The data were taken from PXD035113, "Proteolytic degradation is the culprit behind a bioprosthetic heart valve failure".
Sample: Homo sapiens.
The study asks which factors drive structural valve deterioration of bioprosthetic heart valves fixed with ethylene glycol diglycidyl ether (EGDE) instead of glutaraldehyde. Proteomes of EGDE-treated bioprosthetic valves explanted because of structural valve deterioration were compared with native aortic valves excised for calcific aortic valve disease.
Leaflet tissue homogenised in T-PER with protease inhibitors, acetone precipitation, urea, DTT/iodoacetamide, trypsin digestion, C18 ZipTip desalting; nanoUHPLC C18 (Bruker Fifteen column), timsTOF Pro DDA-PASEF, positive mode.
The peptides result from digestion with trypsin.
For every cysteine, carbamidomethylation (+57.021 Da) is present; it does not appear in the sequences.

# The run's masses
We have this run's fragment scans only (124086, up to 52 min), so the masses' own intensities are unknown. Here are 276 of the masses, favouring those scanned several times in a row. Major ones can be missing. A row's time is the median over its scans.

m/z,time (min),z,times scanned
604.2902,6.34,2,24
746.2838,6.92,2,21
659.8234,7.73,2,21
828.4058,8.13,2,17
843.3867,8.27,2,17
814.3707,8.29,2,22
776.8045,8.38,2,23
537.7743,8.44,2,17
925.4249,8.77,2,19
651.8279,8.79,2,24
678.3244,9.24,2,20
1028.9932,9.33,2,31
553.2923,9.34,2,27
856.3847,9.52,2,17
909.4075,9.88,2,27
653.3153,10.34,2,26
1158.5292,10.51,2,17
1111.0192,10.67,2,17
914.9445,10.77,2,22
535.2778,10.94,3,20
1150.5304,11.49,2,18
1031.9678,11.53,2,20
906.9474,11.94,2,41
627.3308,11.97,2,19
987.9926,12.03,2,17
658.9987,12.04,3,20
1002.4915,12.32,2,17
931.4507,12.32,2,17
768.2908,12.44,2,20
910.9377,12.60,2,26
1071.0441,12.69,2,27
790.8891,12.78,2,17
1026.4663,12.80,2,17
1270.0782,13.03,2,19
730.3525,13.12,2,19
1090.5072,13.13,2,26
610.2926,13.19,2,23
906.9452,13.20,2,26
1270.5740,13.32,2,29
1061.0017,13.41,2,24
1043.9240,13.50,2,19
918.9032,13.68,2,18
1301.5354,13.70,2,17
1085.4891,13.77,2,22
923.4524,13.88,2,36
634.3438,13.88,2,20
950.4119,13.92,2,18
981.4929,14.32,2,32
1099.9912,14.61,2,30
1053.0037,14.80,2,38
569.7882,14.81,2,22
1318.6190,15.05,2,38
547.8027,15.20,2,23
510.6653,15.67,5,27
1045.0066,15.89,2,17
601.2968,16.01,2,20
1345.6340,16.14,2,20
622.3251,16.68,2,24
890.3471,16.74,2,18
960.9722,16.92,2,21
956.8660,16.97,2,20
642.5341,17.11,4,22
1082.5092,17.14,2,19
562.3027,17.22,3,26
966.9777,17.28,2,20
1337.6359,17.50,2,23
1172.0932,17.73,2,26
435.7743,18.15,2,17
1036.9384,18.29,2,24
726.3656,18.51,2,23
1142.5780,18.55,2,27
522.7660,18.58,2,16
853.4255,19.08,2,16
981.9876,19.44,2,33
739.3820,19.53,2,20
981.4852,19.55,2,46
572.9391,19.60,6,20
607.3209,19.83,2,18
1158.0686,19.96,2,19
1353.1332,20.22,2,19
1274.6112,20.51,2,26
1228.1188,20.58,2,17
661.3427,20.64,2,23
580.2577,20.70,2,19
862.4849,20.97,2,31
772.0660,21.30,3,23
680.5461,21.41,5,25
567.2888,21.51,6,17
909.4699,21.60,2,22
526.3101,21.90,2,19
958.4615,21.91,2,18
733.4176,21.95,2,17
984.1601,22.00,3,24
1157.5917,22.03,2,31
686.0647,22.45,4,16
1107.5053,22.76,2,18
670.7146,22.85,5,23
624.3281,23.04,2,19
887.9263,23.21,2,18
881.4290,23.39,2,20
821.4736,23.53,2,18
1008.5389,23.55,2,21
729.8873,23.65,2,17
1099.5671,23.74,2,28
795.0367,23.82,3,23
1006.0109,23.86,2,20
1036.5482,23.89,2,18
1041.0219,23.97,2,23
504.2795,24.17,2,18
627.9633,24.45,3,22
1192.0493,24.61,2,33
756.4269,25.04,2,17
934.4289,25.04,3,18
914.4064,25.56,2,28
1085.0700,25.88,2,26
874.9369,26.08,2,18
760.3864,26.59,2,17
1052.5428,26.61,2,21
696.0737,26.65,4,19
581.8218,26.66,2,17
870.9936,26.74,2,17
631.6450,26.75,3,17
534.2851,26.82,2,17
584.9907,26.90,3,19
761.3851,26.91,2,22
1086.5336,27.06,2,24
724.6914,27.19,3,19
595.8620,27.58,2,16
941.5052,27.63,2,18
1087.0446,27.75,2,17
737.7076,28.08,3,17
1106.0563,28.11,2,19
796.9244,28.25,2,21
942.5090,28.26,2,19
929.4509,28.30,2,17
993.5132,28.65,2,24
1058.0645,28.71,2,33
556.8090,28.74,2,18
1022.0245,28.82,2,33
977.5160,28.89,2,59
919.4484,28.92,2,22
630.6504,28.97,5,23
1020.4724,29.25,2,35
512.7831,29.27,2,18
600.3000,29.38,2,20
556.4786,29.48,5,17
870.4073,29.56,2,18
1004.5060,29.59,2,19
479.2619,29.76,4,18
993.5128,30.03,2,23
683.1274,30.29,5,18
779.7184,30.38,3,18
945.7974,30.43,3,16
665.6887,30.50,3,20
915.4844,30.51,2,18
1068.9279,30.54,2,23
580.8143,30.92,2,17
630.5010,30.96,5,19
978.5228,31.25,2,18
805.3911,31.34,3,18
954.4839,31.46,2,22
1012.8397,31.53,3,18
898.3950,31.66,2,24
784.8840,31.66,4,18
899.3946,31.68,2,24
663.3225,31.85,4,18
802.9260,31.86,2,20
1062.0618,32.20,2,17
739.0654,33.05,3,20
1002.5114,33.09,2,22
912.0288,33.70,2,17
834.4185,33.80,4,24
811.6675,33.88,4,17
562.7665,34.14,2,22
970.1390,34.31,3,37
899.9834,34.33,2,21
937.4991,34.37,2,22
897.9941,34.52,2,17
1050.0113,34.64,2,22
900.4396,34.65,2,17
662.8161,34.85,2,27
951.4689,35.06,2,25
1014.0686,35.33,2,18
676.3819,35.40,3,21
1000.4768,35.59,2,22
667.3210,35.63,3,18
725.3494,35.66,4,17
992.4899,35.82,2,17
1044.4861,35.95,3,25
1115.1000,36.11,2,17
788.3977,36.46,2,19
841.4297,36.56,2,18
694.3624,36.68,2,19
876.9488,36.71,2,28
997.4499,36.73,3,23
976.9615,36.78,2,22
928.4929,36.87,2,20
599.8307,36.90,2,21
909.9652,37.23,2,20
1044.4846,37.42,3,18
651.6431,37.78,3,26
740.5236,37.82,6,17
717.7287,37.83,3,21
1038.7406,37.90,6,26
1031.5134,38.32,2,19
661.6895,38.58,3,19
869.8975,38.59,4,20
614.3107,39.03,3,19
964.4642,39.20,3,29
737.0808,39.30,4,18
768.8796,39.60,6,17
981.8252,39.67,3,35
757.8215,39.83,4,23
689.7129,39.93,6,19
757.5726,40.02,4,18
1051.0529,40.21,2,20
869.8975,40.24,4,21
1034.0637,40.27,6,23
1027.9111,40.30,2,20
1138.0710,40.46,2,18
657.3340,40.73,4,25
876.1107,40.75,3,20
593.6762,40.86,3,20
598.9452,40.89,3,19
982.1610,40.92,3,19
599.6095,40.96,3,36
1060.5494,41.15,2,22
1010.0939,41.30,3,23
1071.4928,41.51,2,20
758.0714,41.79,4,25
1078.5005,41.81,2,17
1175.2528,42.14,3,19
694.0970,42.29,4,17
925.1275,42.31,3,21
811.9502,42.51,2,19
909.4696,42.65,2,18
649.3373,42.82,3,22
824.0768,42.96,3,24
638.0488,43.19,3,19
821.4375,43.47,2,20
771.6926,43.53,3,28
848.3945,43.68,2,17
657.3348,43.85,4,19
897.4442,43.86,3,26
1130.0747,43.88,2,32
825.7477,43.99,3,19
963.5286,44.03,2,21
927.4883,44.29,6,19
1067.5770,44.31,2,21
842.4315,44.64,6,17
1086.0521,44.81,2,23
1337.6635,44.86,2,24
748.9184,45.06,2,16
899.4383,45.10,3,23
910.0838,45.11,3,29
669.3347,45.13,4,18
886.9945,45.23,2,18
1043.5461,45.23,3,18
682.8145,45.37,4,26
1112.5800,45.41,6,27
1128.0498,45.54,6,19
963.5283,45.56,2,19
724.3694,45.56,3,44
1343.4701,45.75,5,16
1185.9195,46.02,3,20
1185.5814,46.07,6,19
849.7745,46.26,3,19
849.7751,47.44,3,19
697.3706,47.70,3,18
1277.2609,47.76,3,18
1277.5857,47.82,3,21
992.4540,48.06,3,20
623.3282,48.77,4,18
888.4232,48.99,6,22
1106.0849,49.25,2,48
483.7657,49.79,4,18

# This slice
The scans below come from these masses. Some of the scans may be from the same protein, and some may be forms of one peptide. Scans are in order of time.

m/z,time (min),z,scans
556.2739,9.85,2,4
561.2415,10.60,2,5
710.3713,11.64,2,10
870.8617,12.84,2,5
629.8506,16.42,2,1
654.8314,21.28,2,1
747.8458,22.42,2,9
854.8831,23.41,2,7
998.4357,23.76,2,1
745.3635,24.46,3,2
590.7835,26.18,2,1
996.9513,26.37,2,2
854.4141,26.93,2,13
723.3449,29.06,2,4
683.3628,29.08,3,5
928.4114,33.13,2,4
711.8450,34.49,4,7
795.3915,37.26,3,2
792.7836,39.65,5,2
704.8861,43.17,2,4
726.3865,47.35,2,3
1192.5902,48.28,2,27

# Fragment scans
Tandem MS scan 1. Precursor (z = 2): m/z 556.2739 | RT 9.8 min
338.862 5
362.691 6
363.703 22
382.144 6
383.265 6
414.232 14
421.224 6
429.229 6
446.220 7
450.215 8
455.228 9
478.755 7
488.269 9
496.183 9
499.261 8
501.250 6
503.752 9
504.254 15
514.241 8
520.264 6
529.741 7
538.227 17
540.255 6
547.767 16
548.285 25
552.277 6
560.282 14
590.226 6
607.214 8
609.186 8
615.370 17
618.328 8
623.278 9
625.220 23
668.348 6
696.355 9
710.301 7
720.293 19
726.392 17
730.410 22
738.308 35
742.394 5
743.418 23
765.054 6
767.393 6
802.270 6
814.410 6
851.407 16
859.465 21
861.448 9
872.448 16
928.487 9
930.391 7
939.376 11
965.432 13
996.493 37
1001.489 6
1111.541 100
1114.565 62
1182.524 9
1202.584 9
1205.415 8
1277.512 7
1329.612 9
Peptide call: DHENELLNK
Conf.: 99%
From: Complement C2 (C2, P06681)
Explained peaks: y7-H2O(2+) 421.224 | b4 496.183 | precursor-NH3(2+) 547.767 | b5-H2O 607.214 | b5 625.220 | b6-H2O 720.293 | y6 730.410 | b6 738.308 | y7 859.465 | b8 965.432 | precursor 1111.541

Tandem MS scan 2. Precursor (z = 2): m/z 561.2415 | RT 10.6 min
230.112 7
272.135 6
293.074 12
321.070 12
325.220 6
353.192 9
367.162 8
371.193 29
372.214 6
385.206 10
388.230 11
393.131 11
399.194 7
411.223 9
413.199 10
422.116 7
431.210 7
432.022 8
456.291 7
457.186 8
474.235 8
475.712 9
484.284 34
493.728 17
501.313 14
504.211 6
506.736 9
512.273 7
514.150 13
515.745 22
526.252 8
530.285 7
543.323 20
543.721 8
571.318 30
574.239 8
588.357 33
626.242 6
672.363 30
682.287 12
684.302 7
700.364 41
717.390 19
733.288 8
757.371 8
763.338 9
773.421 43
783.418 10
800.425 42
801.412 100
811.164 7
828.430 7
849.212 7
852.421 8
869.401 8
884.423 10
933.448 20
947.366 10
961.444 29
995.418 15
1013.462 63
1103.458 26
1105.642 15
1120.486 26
Peptide call: unidentified

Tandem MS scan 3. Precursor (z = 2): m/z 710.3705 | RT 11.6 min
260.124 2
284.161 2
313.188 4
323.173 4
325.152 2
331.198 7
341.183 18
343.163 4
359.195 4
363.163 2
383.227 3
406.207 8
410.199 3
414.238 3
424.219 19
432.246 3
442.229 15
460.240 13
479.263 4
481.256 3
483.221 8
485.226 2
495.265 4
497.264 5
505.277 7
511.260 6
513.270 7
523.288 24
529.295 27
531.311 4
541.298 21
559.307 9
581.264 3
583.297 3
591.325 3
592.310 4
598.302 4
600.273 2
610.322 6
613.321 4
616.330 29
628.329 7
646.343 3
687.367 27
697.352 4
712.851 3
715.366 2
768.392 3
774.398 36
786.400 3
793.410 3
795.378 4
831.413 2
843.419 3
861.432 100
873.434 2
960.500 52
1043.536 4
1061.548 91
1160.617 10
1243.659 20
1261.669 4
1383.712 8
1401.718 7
Peptide call: GTTVTVSSASPTSPK
Conf.: 99%
From: Immunoglobulin alpha-2 heavy chain (P0DOX2)
Explained peaks: b3 260.124 | y3-H2O 313.188 | y3 331.198 | b4-H2O 341.183 | internal SASP 343.163 | b4 359.195 | y4-H2O 414.238 | y4 432.246 | b5-H2O 442.229 | b5 460.240 | y5 529.295 | a6 531.311 | b6-H2O 541.298 | b6 559.307 | y6 616.330 | b7-H2O 628.329 | b7 646.343 | y7 687.367 | b8-H2O 715.366 | y8 774.398 | b9-H2O 786.400 | y9-H2O 843.419 | y9 861.432 | b10-H2O 873.434 | y10 960.500 | y11-H2O 1043.536 | y11 1061.548 | y12 1160.617 | y13-H2O 1243.659 | y13 1261.669

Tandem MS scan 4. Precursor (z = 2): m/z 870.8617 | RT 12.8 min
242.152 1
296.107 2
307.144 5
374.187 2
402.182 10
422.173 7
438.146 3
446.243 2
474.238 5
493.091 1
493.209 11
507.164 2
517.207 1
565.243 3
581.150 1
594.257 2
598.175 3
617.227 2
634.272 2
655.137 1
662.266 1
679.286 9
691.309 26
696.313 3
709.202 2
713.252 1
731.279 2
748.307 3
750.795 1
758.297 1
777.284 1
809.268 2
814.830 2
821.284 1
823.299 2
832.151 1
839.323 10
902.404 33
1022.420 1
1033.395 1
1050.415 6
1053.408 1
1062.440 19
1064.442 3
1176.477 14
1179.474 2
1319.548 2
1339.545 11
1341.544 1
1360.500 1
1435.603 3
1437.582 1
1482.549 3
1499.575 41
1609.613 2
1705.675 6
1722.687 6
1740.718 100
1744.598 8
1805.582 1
Peptide call: LQCYNCPNPTADCK
Conf.: 99%
From: CD59 glycoprotein (CD59, P13987)
Explained peaks: b2 242.152 | y2 307.144 | a3 374.187 | b3 402.182 | y3 422.173 | internal CYN 438.146 | y4 493.209 | b4 565.243 | y5 594.257 | internal CYNC 598.175 | b5-NH3 662.266 | b5 679.286 | y6 691.309 | b6 839.323 | y8 902.404 | a8 1022.420 | b8-NH3 1033.395 | b8 1050.415 | y9 1062.440 | y10 1176.477 | b11 1319.548 | y11 1339.545 | y12-NH3 1482.549 | y12 1499.575 | y13-H2O 1609.613 | precursor 1740.718

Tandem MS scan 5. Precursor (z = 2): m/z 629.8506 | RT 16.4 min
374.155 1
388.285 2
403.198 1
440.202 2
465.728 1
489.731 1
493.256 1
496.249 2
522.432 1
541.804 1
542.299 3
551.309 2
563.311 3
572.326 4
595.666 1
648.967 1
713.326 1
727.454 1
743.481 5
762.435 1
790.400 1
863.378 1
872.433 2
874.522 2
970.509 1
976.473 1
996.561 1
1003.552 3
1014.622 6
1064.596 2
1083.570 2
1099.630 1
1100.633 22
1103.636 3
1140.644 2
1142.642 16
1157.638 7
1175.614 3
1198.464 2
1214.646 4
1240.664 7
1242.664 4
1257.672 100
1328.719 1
Peptide call: TGPEMQNILKK
Conf.: 90%
From: Multiple inositol polyphosphate phosphatase 1 (MINPP1, Q9UNW1)
Explained peaks: y3 388.285 | y9-H2O(2+) 541.804 | y9-NH3(2+) 542.299 | y6 743.481 | y7 874.522 | y8 1003.552 | y9-NH3 1083.570 | y9 1100.633 | y10 1157.638

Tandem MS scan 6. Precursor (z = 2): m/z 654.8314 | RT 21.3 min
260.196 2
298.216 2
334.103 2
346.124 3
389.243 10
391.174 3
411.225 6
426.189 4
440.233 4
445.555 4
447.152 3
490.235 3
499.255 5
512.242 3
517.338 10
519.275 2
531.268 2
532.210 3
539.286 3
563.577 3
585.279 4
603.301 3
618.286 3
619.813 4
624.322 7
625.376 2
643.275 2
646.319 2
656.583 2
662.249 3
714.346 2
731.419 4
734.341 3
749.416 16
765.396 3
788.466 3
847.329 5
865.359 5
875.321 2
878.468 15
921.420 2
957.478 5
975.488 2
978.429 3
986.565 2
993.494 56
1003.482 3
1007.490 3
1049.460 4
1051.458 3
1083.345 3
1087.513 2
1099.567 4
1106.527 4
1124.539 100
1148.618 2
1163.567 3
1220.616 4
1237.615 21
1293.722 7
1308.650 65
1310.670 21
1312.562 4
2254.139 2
Peptide call: ALMDETMKELK
Conf.: 99%
From: Apolipoprotein E (APOE, P02649)
Explained peaks: y2 260.196 | internal DET 346.124 | y3 389.243 | internal ETMK 490.235 | y4 517.338 | b6-H2O 643.275 | precursor-NH3(2+) 646.319 | y6-H2O 731.419 | y6 749.416 | y7 878.468 | y8-H2O 975.488 | y8 993.494 | b9 1049.460 | y9-H2O 1106.527 | y9 1124.539 | y10 1237.615 | precursor 1308.650

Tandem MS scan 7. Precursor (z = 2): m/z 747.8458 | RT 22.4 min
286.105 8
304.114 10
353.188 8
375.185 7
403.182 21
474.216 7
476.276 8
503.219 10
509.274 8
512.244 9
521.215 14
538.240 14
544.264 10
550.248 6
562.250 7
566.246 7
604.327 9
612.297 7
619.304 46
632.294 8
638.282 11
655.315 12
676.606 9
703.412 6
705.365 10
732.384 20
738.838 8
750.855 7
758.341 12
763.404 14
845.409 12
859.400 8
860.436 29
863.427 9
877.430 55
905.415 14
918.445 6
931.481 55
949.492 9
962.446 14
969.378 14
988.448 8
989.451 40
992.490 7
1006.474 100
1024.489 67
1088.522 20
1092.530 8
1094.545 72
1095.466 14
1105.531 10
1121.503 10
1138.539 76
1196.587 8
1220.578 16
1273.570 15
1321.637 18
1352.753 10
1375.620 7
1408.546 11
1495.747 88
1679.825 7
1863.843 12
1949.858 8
Peptide call: no reliable match

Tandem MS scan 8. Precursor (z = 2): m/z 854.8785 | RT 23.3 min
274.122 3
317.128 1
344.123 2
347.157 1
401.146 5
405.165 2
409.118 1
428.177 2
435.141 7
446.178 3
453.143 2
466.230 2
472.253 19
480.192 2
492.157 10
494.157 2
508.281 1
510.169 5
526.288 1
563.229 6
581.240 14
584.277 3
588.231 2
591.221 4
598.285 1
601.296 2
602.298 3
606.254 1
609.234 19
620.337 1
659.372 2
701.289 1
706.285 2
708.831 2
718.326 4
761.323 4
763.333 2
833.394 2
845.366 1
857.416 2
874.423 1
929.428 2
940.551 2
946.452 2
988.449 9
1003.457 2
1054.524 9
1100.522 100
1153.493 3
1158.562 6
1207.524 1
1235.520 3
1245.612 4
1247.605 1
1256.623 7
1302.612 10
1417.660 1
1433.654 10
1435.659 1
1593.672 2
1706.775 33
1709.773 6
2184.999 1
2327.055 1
Peptide call: EYCGVPGDGDEELLR
Conf.: 99%
From: Protein AMBP (AMBP, P02760)
Explained peaks: internal CGV 317.128 | b3-H2O 435.141 | b3 453.143 | internal YCGV 480.192 | b4-H2O 492.157 | b4 510.169 | a5 581.240 | b5-H2O 591.221 | b5 609.234 | y5 659.372 | b6 706.285 | y13(2+) 708.831 | y8-NH3 929.428 | y8 946.452 | y9 1003.457 | y10 1100.522 | y12 1256.623
Further peaks fit a co-eluting peptide: LCMGSGLNLCEPNNK (2+), giving b2 274.122 | b3 405.165 | y4 472.253 | y5 601.296 | y6 761.323 | y8 988.449 | y10 1158.562 | b11 1235.520 | y12 1302.612 | y13 1433.654 | y14 1593.672

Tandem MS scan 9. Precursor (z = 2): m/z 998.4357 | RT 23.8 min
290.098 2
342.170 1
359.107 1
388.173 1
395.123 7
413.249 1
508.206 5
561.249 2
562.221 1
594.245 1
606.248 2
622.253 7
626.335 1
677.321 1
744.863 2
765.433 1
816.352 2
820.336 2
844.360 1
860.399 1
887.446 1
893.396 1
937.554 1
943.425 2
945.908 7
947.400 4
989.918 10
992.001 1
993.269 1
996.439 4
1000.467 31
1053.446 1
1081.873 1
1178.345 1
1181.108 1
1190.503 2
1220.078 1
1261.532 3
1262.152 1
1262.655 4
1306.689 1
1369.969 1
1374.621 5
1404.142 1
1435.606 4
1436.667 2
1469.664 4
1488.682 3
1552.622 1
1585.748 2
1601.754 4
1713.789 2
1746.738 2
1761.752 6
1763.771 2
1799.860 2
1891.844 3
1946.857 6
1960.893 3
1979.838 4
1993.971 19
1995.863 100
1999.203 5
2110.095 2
Peptide call: GEMSRPGEVCSALNLCES
Conf.: 99%
From: Prosaposin (PSAP, P07602)
Explained peaks: y3 395.123 | y4 508.206 | b5 561.249 | y5 622.253 | b8 844.360 | y8 893.396 | b9 943.425 | b17(2+) 945.908 | precursor-NH3(2+) 989.918 | y9 1053.446 | b11 1190.503 | b12 1261.532 | b13 1374.621 | y13 1435.606 | b14 1488.682 | b15 1601.754 | b16 1761.752 | precursor 1995.863

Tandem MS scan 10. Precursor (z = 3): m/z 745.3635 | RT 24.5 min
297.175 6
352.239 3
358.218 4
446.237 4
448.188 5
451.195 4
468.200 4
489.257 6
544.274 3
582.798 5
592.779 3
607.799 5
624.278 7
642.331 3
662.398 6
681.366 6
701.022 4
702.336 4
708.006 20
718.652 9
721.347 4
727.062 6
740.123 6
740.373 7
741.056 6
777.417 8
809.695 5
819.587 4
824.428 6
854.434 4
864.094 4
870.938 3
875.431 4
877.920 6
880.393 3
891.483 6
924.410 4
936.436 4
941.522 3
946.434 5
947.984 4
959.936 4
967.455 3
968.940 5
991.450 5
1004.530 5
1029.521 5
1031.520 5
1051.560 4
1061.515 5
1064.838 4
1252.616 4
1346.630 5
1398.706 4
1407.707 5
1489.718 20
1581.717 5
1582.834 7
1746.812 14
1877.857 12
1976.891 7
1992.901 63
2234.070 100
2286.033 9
Peptide call: LKDMGFQYSCINDYRPVK
Conf.: 90%
From: ADP-ribosyl cyclase/cyclic ADP-ribose hydrolase 2 (BST1, Q10588)
Explained peaks: y7(2+) 446.237 | y9(2+) 582.798 | y5 662.398 | y6 777.417 | y7 891.483 | b15(2+) 946.434 | y14 1746.812 | y15 1877.857 | y16 1992.901 | precursor 2234.070

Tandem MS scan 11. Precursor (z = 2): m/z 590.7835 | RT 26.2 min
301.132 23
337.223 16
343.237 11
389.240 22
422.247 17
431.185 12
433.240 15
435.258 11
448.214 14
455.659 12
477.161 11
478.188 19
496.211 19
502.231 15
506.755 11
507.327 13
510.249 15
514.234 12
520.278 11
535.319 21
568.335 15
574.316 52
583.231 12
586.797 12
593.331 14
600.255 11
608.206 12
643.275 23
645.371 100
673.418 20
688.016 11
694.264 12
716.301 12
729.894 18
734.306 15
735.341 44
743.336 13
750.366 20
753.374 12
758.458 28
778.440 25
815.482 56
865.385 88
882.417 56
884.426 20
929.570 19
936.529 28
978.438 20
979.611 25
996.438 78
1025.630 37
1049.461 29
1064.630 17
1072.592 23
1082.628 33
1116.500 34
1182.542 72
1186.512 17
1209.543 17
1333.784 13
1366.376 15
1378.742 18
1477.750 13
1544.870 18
Relative to scan 6, the neutral mass is about 128.10 Da lighter. The peaks in common include scan 6's b9. Moved by the same mass: scan 6's y4 to 389.240 (y3 here), y7 to 750.366 (y6 here), y8 to 865.385 (y7 here), y9 to 996.438 (y8 here).
Peptide call: ALMDETMKEL
Conf.: 99%
From: Apolipoprotein E (APOE, P02649)
Explained peaks: y3 389.240 | y4 520.278 | b6-H2O 643.275 | y6 750.366 | y7 865.385 | y8-H2O 978.438 | y8 996.438 | b9 1049.461

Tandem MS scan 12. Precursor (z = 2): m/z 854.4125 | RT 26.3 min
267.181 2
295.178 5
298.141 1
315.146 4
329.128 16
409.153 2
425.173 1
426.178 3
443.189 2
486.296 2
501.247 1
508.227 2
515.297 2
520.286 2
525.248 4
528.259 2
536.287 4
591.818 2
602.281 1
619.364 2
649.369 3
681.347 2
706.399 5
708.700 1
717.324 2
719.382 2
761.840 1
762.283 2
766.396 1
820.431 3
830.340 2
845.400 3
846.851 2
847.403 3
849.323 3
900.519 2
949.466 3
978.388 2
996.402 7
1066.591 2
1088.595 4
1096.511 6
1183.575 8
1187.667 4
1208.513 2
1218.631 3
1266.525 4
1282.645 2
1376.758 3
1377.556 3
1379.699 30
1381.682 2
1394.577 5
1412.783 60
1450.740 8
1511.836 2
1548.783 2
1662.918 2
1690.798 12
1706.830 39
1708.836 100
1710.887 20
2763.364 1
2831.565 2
Peptide call: CPAPVSFENGIYTPR
Conf.: 99%
From: Complement C2 (C2, P06681)
Explained peaks: b3 329.128 | b4 426.178 | b5 525.248 | y4 536.287 | y5 649.369 | y12-H2O(2+) 681.347 | y6 706.399 | y7 820.431 | precursor-H2O(2+) 845.400 | y8 949.466 | y10 1183.575 | y11 1282.645 | y12 1379.699 | y13 1450.740

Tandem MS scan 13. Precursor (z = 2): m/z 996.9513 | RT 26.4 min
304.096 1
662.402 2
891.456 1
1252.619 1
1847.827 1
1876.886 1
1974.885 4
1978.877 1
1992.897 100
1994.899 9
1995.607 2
Peptide call: DMGFQYSCINDYRPVK
Conf.: 60%
Could also be: none of these (prob. 40%)
From: ADP-ribosyl cyclase/cyclic ADP-ribose hydrolase 2 (BST1, Q10588), if the peptide is right
Explained peaks: b3 304.096 | y5 662.402 | y7 891.456 | precursor 1992.897

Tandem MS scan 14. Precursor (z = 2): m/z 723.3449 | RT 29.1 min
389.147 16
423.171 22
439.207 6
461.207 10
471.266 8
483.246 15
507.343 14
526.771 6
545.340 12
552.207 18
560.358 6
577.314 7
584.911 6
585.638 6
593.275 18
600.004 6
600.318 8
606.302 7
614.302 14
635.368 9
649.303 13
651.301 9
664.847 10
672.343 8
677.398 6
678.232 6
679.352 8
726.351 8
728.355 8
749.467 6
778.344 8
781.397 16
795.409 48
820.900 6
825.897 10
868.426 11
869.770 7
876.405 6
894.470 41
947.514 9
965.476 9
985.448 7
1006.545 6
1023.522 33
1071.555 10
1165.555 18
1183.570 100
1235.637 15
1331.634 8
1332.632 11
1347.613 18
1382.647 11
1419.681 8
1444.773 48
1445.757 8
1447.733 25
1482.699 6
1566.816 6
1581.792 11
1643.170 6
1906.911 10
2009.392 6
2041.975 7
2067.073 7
Peptide call: VYCEVCEFLVK
Conf.: 99%
From: Prosaposin (PSAP, P07602)
Explained peaks: internal CEV 389.147 | b3 423.171 | b4 552.207 | y5 635.368 | y6 795.409 | y7 894.470 | y8 1023.522 | y9-H2O 1165.555 | y9 1183.570

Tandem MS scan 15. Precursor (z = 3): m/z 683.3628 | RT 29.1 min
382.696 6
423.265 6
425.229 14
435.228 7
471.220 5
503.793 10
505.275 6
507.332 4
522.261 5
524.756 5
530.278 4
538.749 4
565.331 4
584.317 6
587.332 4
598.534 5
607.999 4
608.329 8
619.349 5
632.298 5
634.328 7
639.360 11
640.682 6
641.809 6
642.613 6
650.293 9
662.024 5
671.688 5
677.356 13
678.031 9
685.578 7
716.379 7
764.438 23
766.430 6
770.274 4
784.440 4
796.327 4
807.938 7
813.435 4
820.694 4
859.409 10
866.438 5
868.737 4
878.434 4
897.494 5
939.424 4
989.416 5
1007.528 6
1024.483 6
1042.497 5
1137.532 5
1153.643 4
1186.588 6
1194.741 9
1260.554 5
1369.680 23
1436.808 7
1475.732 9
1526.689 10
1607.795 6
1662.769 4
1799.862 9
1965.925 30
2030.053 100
Peptide call: EPAHLM[+15.9949]SLFGGKPMIIYK
Conf.: 60%
Could also be: none of these (prob. 40%)
From: Gelsolin (GSN, P06396), if the peptide is right
Explained peaks: y3 423.265 | y9(2+) 503.793 | b5-H2O 530.278 | y15(3+) 584.317 | y16(3+) 607.999 | y16(3+) 13C 608.329 | precursor-H2O(3+) 677.356 | y6 764.438 | b9-H2O 1024.483 | b9 1042.497 | y10 1153.643 | b15-H2O 1607.795

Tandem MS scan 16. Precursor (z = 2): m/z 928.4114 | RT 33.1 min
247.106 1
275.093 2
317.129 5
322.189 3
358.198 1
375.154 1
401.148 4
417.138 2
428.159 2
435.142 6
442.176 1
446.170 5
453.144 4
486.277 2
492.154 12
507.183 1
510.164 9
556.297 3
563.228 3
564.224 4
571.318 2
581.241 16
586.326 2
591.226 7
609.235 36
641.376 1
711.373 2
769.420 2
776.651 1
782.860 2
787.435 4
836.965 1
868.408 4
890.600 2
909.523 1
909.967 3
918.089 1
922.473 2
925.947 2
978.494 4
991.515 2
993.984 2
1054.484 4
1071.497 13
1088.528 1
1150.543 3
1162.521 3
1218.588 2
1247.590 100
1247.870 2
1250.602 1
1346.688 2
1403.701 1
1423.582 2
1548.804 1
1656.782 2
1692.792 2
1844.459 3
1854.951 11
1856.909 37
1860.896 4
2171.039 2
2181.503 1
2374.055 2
Compared with scan 8, this peptide measures about 147.07 Da heavier. The peaks in common include scan 8's b3, b4 and b5. Shifted by that mass: scan 8's y9 to 1150.543 (y10 here), y10 to 1247.590 (y11 here), y12 to 1403.701 (y13 here).
Peptide call: EYCGVPGDGDEELLRF
Conf.: 90%
From: Protein AMBP (AMBP, P02760)
Explained peaks: internal CGV 317.129 | y2 322.189 | b3 453.144 | b4-H2O 492.154 | b4 510.164 | a5 581.241 | b5-H2O 591.226 | b5 609.235 | y8 978.494 | y10 1150.543 | y11 1247.590 | y13 1403.701

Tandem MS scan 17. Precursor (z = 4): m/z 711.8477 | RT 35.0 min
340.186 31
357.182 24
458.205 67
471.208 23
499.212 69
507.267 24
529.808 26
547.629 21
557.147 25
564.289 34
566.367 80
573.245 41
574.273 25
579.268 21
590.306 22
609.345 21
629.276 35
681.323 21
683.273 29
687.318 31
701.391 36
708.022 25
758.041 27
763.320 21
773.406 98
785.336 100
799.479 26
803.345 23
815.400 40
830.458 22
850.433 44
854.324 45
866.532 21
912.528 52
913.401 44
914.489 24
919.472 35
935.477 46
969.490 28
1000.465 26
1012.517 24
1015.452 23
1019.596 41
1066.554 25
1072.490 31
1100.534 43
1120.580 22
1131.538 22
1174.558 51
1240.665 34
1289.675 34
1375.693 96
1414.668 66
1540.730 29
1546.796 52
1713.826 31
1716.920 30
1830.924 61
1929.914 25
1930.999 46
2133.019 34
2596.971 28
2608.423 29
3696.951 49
Peptide call: N[+0.9840]WRDPDQTDGLGLSYLSSHIANVER
Conf.: 50%
Could also be: NWR[+0.9840]DPDQTDGLGLSYLSSHIANVER (prob. 10%); none of these (prob. 40%)
From: Gelsolin (GSN, P06396), if the peptide is right
Explained peaks for the leading candidate: b8-NH3(2+) 499.212 | b4 573.245 | y6 701.391 | y21(3+) 758.041 | y14(2+) 773.406 | b6 785.336 | y9 1012.517 | b19(2+) 1072.490 | y12 1375.693 | y17 1830.924

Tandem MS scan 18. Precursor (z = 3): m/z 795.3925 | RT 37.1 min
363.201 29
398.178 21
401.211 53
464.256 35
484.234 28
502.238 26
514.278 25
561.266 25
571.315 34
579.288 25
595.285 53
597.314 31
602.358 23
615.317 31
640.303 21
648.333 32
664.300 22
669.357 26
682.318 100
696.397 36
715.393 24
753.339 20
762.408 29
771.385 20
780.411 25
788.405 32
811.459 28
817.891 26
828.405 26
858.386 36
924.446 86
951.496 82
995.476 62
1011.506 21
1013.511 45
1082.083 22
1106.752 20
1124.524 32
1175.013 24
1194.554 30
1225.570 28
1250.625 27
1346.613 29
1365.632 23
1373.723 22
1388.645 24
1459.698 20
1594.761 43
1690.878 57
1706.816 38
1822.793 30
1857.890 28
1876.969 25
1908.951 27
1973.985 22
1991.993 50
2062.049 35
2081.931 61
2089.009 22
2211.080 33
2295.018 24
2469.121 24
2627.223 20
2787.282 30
Peptide call: MTVSTLVLGEGATEAEISMTSTR
Conf.: 90%
From: Protein AMBP (AMBP, P02760)
Explained peaks: y3 363.201 | b5-H2O 502.238 | y5 595.285 | b6-H2O 615.317 | y6-H2O 664.300 | y6 682.318 | y16-H2O(2+) 817.891 | y8 924.446 | y9 995.476 | y10 1124.524 | y11 1225.570

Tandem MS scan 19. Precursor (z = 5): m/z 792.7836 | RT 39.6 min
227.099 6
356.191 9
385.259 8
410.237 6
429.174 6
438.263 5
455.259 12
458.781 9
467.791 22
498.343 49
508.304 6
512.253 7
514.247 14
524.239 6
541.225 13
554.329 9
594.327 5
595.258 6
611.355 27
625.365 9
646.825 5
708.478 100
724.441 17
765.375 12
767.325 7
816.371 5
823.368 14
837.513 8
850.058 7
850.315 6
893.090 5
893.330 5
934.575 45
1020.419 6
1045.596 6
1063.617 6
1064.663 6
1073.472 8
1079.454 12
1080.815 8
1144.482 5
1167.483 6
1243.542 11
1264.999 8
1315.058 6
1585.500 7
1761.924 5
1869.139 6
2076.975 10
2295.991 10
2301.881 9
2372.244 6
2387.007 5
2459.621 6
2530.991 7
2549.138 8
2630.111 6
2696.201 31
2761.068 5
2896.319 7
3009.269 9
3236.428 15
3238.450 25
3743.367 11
Peptide call: VVAQGVGIPEDSIFTMADRGECVP[+15.9949]GEQEPEPILIPR and a calcium ion in place of two protons (+37.947 Da), position not fixed by the fragments
Conf.: 30%
Could also be: VVAQGVGIPEDSIFTM[+15.9949]ADRGECVPGEQEPEPILIPR plus a calcium ion in place of two protons (+37.947 Da), site not determined (prob. 5%); none of these (prob. 65%)
From: Protein AMBP (AMBP, P02760), if the peptide is right
Explained peaks for the leading candidate: internal VAQG 356.191 | y3 385.259 | b5 455.259 | y8-H2O(2+) 458.781 | y8(2+) 467.791 | y4 498.343 | b6 554.329 | b7-NH3 594.327 | b7 611.355 | y6 708.478 | b8 724.441 | y21(3+) 816.371 | y7 837.513 | y22(3+) 850.058 | y8 934.575 | y9-H2O 1045.596 | y9 1063.617 | b28-NH3 3009.269 | y28 3236.428

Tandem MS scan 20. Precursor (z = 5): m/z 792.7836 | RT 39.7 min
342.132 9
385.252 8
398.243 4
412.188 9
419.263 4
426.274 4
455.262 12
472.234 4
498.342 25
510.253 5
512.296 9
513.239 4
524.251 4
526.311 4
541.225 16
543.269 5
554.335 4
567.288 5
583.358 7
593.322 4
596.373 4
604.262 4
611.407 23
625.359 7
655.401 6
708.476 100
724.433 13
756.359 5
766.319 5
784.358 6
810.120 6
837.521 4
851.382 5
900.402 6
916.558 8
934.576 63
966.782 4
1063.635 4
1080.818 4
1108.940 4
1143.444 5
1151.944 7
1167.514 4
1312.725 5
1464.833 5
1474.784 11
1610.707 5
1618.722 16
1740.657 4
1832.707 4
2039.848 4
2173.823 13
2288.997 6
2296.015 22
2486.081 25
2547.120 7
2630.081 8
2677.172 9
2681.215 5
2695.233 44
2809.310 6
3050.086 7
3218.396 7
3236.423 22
Peptide call: VVAQGVGIPEDSIFTM[+15.9949]ADRGECVPGEQEPEPILIPR with a calcium ion in place of two protons (+37.947 Da) (unlocalised)
Conf.: 25%
Could also be: VVAQGVGIP[+15.9949]EDSIFTMADRGECVPGEQEPEPILIPR + a calcium ion in place of two protons (+37.947 Da) (site open) (prob. 10%); VVAQGVGIPEDSIFTMADRGECVP[+15.9949]GEQEPEPILIPR with a calcium ion in place of two protons (+37.947 Da) (unlocalised) (prob. 5%); none of these (prob. 60%)
From: Protein AMBP (AMBP, P02760), if the peptide is right
Explained peaks for the leading candidate: internal PED 342.132 | y3 385.252 | b4 398.243 | y7(2+) 419.263 | b5 455.262 | y4 498.342 | internal PGEQE 541.225 | b6 554.335 | y6 708.476 | b8 724.433 | y7 837.521 | y8-H2O 916.558 | y8 934.576 | y9 1063.635 | y13 1474.784 | y28(2+) 1618.722 | b23 2486.081 | y23-H2O 2677.172 | y23 2695.233 | y28-H2O 3218.396 | y28 3236.423

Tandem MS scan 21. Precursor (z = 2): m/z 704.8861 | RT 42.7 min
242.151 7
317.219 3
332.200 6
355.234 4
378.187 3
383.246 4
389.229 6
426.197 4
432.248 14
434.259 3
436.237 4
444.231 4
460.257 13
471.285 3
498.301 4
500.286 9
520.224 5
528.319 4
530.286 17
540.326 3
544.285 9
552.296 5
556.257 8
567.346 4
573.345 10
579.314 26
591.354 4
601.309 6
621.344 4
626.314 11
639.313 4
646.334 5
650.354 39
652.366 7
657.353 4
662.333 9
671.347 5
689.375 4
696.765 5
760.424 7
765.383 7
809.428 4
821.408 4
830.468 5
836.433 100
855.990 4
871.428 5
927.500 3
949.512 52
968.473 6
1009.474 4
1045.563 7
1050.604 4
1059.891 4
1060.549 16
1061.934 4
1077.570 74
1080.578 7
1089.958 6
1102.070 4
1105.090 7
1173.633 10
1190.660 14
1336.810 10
Peptide call: AFIQLWAFDAVK
Conf.: 99%
From: Protein AMBP (AMBP, P02760)
Explained peaks: internal IQ 242.151 | y3 317.219 | b3 332.200 | internal IQL 355.234 | y4 432.248 | b4 460.257 | internal WAFD 520.224 | y9-H2O(2+) 530.286 | b5 573.345 | y5 579.314 | y6 650.354 | b7 830.468 | y7 836.433 | y8 949.512 | y9-NH3 1060.549 | y9 1077.570 | y10-NH3 1173.633 | y10 1190.660

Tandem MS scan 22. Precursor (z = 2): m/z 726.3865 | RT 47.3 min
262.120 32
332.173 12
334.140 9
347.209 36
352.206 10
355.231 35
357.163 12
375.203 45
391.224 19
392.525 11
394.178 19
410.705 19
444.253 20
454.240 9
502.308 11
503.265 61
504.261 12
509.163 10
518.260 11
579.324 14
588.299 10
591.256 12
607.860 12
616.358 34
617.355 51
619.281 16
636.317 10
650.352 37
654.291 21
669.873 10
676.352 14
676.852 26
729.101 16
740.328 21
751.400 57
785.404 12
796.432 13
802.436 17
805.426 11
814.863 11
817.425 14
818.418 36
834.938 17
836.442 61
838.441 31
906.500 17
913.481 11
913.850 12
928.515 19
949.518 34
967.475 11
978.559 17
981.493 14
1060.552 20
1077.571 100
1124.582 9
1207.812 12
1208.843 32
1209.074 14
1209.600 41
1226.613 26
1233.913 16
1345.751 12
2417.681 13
Against scan 21, this peptide measures about 43.00 Da heavier. The peaks in common include that scan's y5, y6, y7, y8 and y9. Shifted by that mass: that scan's b3 to 375.203, b4 to 503.265, b5 to 616.358.
Peptide call: [+43.0058]-AFIQLWAFDAVK
Conf.: 90%
From: Protein AMBP (AMBP, P02760)
Explained peaks: b2 262.120 | internal AFD 334.140 | a3 347.209 | b3 375.203 | internal FIQL 502.308 | b4 503.265 | y5 579.324 | b5 616.358 | y6 650.352 | b6-NH3 785.404 | b6 802.436 | y7-H2O 818.418 | y7 836.442 | y8 949.518 | y9-NH3 1060.552 | y9 1077.571

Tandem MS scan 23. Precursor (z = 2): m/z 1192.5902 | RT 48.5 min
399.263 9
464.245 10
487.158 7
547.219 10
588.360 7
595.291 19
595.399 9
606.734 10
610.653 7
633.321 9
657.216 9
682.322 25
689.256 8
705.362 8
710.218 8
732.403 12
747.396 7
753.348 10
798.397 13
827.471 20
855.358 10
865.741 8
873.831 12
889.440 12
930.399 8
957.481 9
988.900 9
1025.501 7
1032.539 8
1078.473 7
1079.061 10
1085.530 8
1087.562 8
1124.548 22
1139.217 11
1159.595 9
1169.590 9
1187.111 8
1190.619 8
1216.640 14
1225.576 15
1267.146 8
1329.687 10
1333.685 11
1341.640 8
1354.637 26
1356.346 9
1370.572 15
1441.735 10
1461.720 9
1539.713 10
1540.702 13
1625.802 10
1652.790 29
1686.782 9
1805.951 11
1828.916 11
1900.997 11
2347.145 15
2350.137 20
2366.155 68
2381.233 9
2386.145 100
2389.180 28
Same neutral mass as scan 18, in a different charge state, but 11 min later. Shared peaks include that scan's y5, y6 and y11.
Peptide call: MTVSTLVLGEGATEAEISMTSTR
Conf.: 90%
From: Protein AMBP (AMBP, P02760)
Explained peaks: y4 464.245 | y5 595.291 | b6 633.321 | y6 682.322 | b7 732.403 | b8-H2O 827.471 | b12 1159.595 | y11 1225.576 | y15 1539.713 | y16 1652.790

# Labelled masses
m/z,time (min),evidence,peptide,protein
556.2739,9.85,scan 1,DHENELLNK,C2
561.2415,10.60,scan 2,unknown,-
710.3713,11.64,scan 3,GTTVTVSSASPTSPK,Immunoglobulin alpha-2 heavy chain (P0DOX2)
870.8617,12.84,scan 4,LQCYNCPNPTADCK,CD59
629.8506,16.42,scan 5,TGPEMQNILKK,MINPP1
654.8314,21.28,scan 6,ALMDETMKELK,APOE
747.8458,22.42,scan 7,unknown,-
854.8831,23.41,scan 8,EYCGVPGDGDEELLR,AMBP
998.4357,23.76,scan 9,GEMSRPGEVCSALNLCES,PSAP
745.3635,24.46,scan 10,LKDMGFQYSCINDYRPVK,BST1
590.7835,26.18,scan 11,ALMDETMKEL,APOE
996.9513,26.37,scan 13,DMGFQYSCINDYRPVK (uncertain),"BST1, if the peptide is right"
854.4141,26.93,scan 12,CPAPVSFENGIYTPR,C2
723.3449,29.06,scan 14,VYCEVCEFLVK,PSAP
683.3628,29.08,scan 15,EPAHLM[+15.9949]SLFGGKPMIIYK (uncertain),"GSN, if the peptide is right"
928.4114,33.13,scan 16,EYCGVPGDGDEELLRF,AMBP
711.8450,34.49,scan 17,N[+0.9840]WRDPDQTDGLGLSYLSSHIANVER (only a guess),"GSN, if the peptide is right"
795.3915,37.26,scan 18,MTVSTLVLGEGATEAEISMTSTR,AMBP
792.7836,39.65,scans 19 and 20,"VVAQGVGIPEDSIFTMADRGECVP[+15.9949]GEQEPEPILIPR, carrying a calcium ion in place of two protons (+37.947 Da) at an undetermined site (only a guess)","AMBP, if the peptide is right"
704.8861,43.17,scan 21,AFIQLWAFDAVK,AMBP
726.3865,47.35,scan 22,[+43.0058]-AFIQLWAFDAVK,AMBP
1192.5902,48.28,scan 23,MTVSTLVLGEGATEAEISMTSTR,AMBP

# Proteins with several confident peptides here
- Scans 1 and 12: 2 peptides of Complement C2 (C2, P06681). These scans cover residues 89-103 and 602-610 of its 752 residues.
- Scans 6 and 11: 2 peptides of Apolipoprotein E (APOE, P02649). These scans cover residues 80-90 of its 317 residues.
- Scans 8, 16, 18, 21, 22 and 23: 4 peptides of Protein AMBP (AMBP, P02760). These scans cover residues 63-85, 298-309 and 335-350 of its 352 residues. Scans 19 and 20 may belong here too.
- Scans 9 and 14: 2 peptides of Prosaposin (PSAP, P07602). These scans cover residues 123-140 and 313-323 of its 524 residues.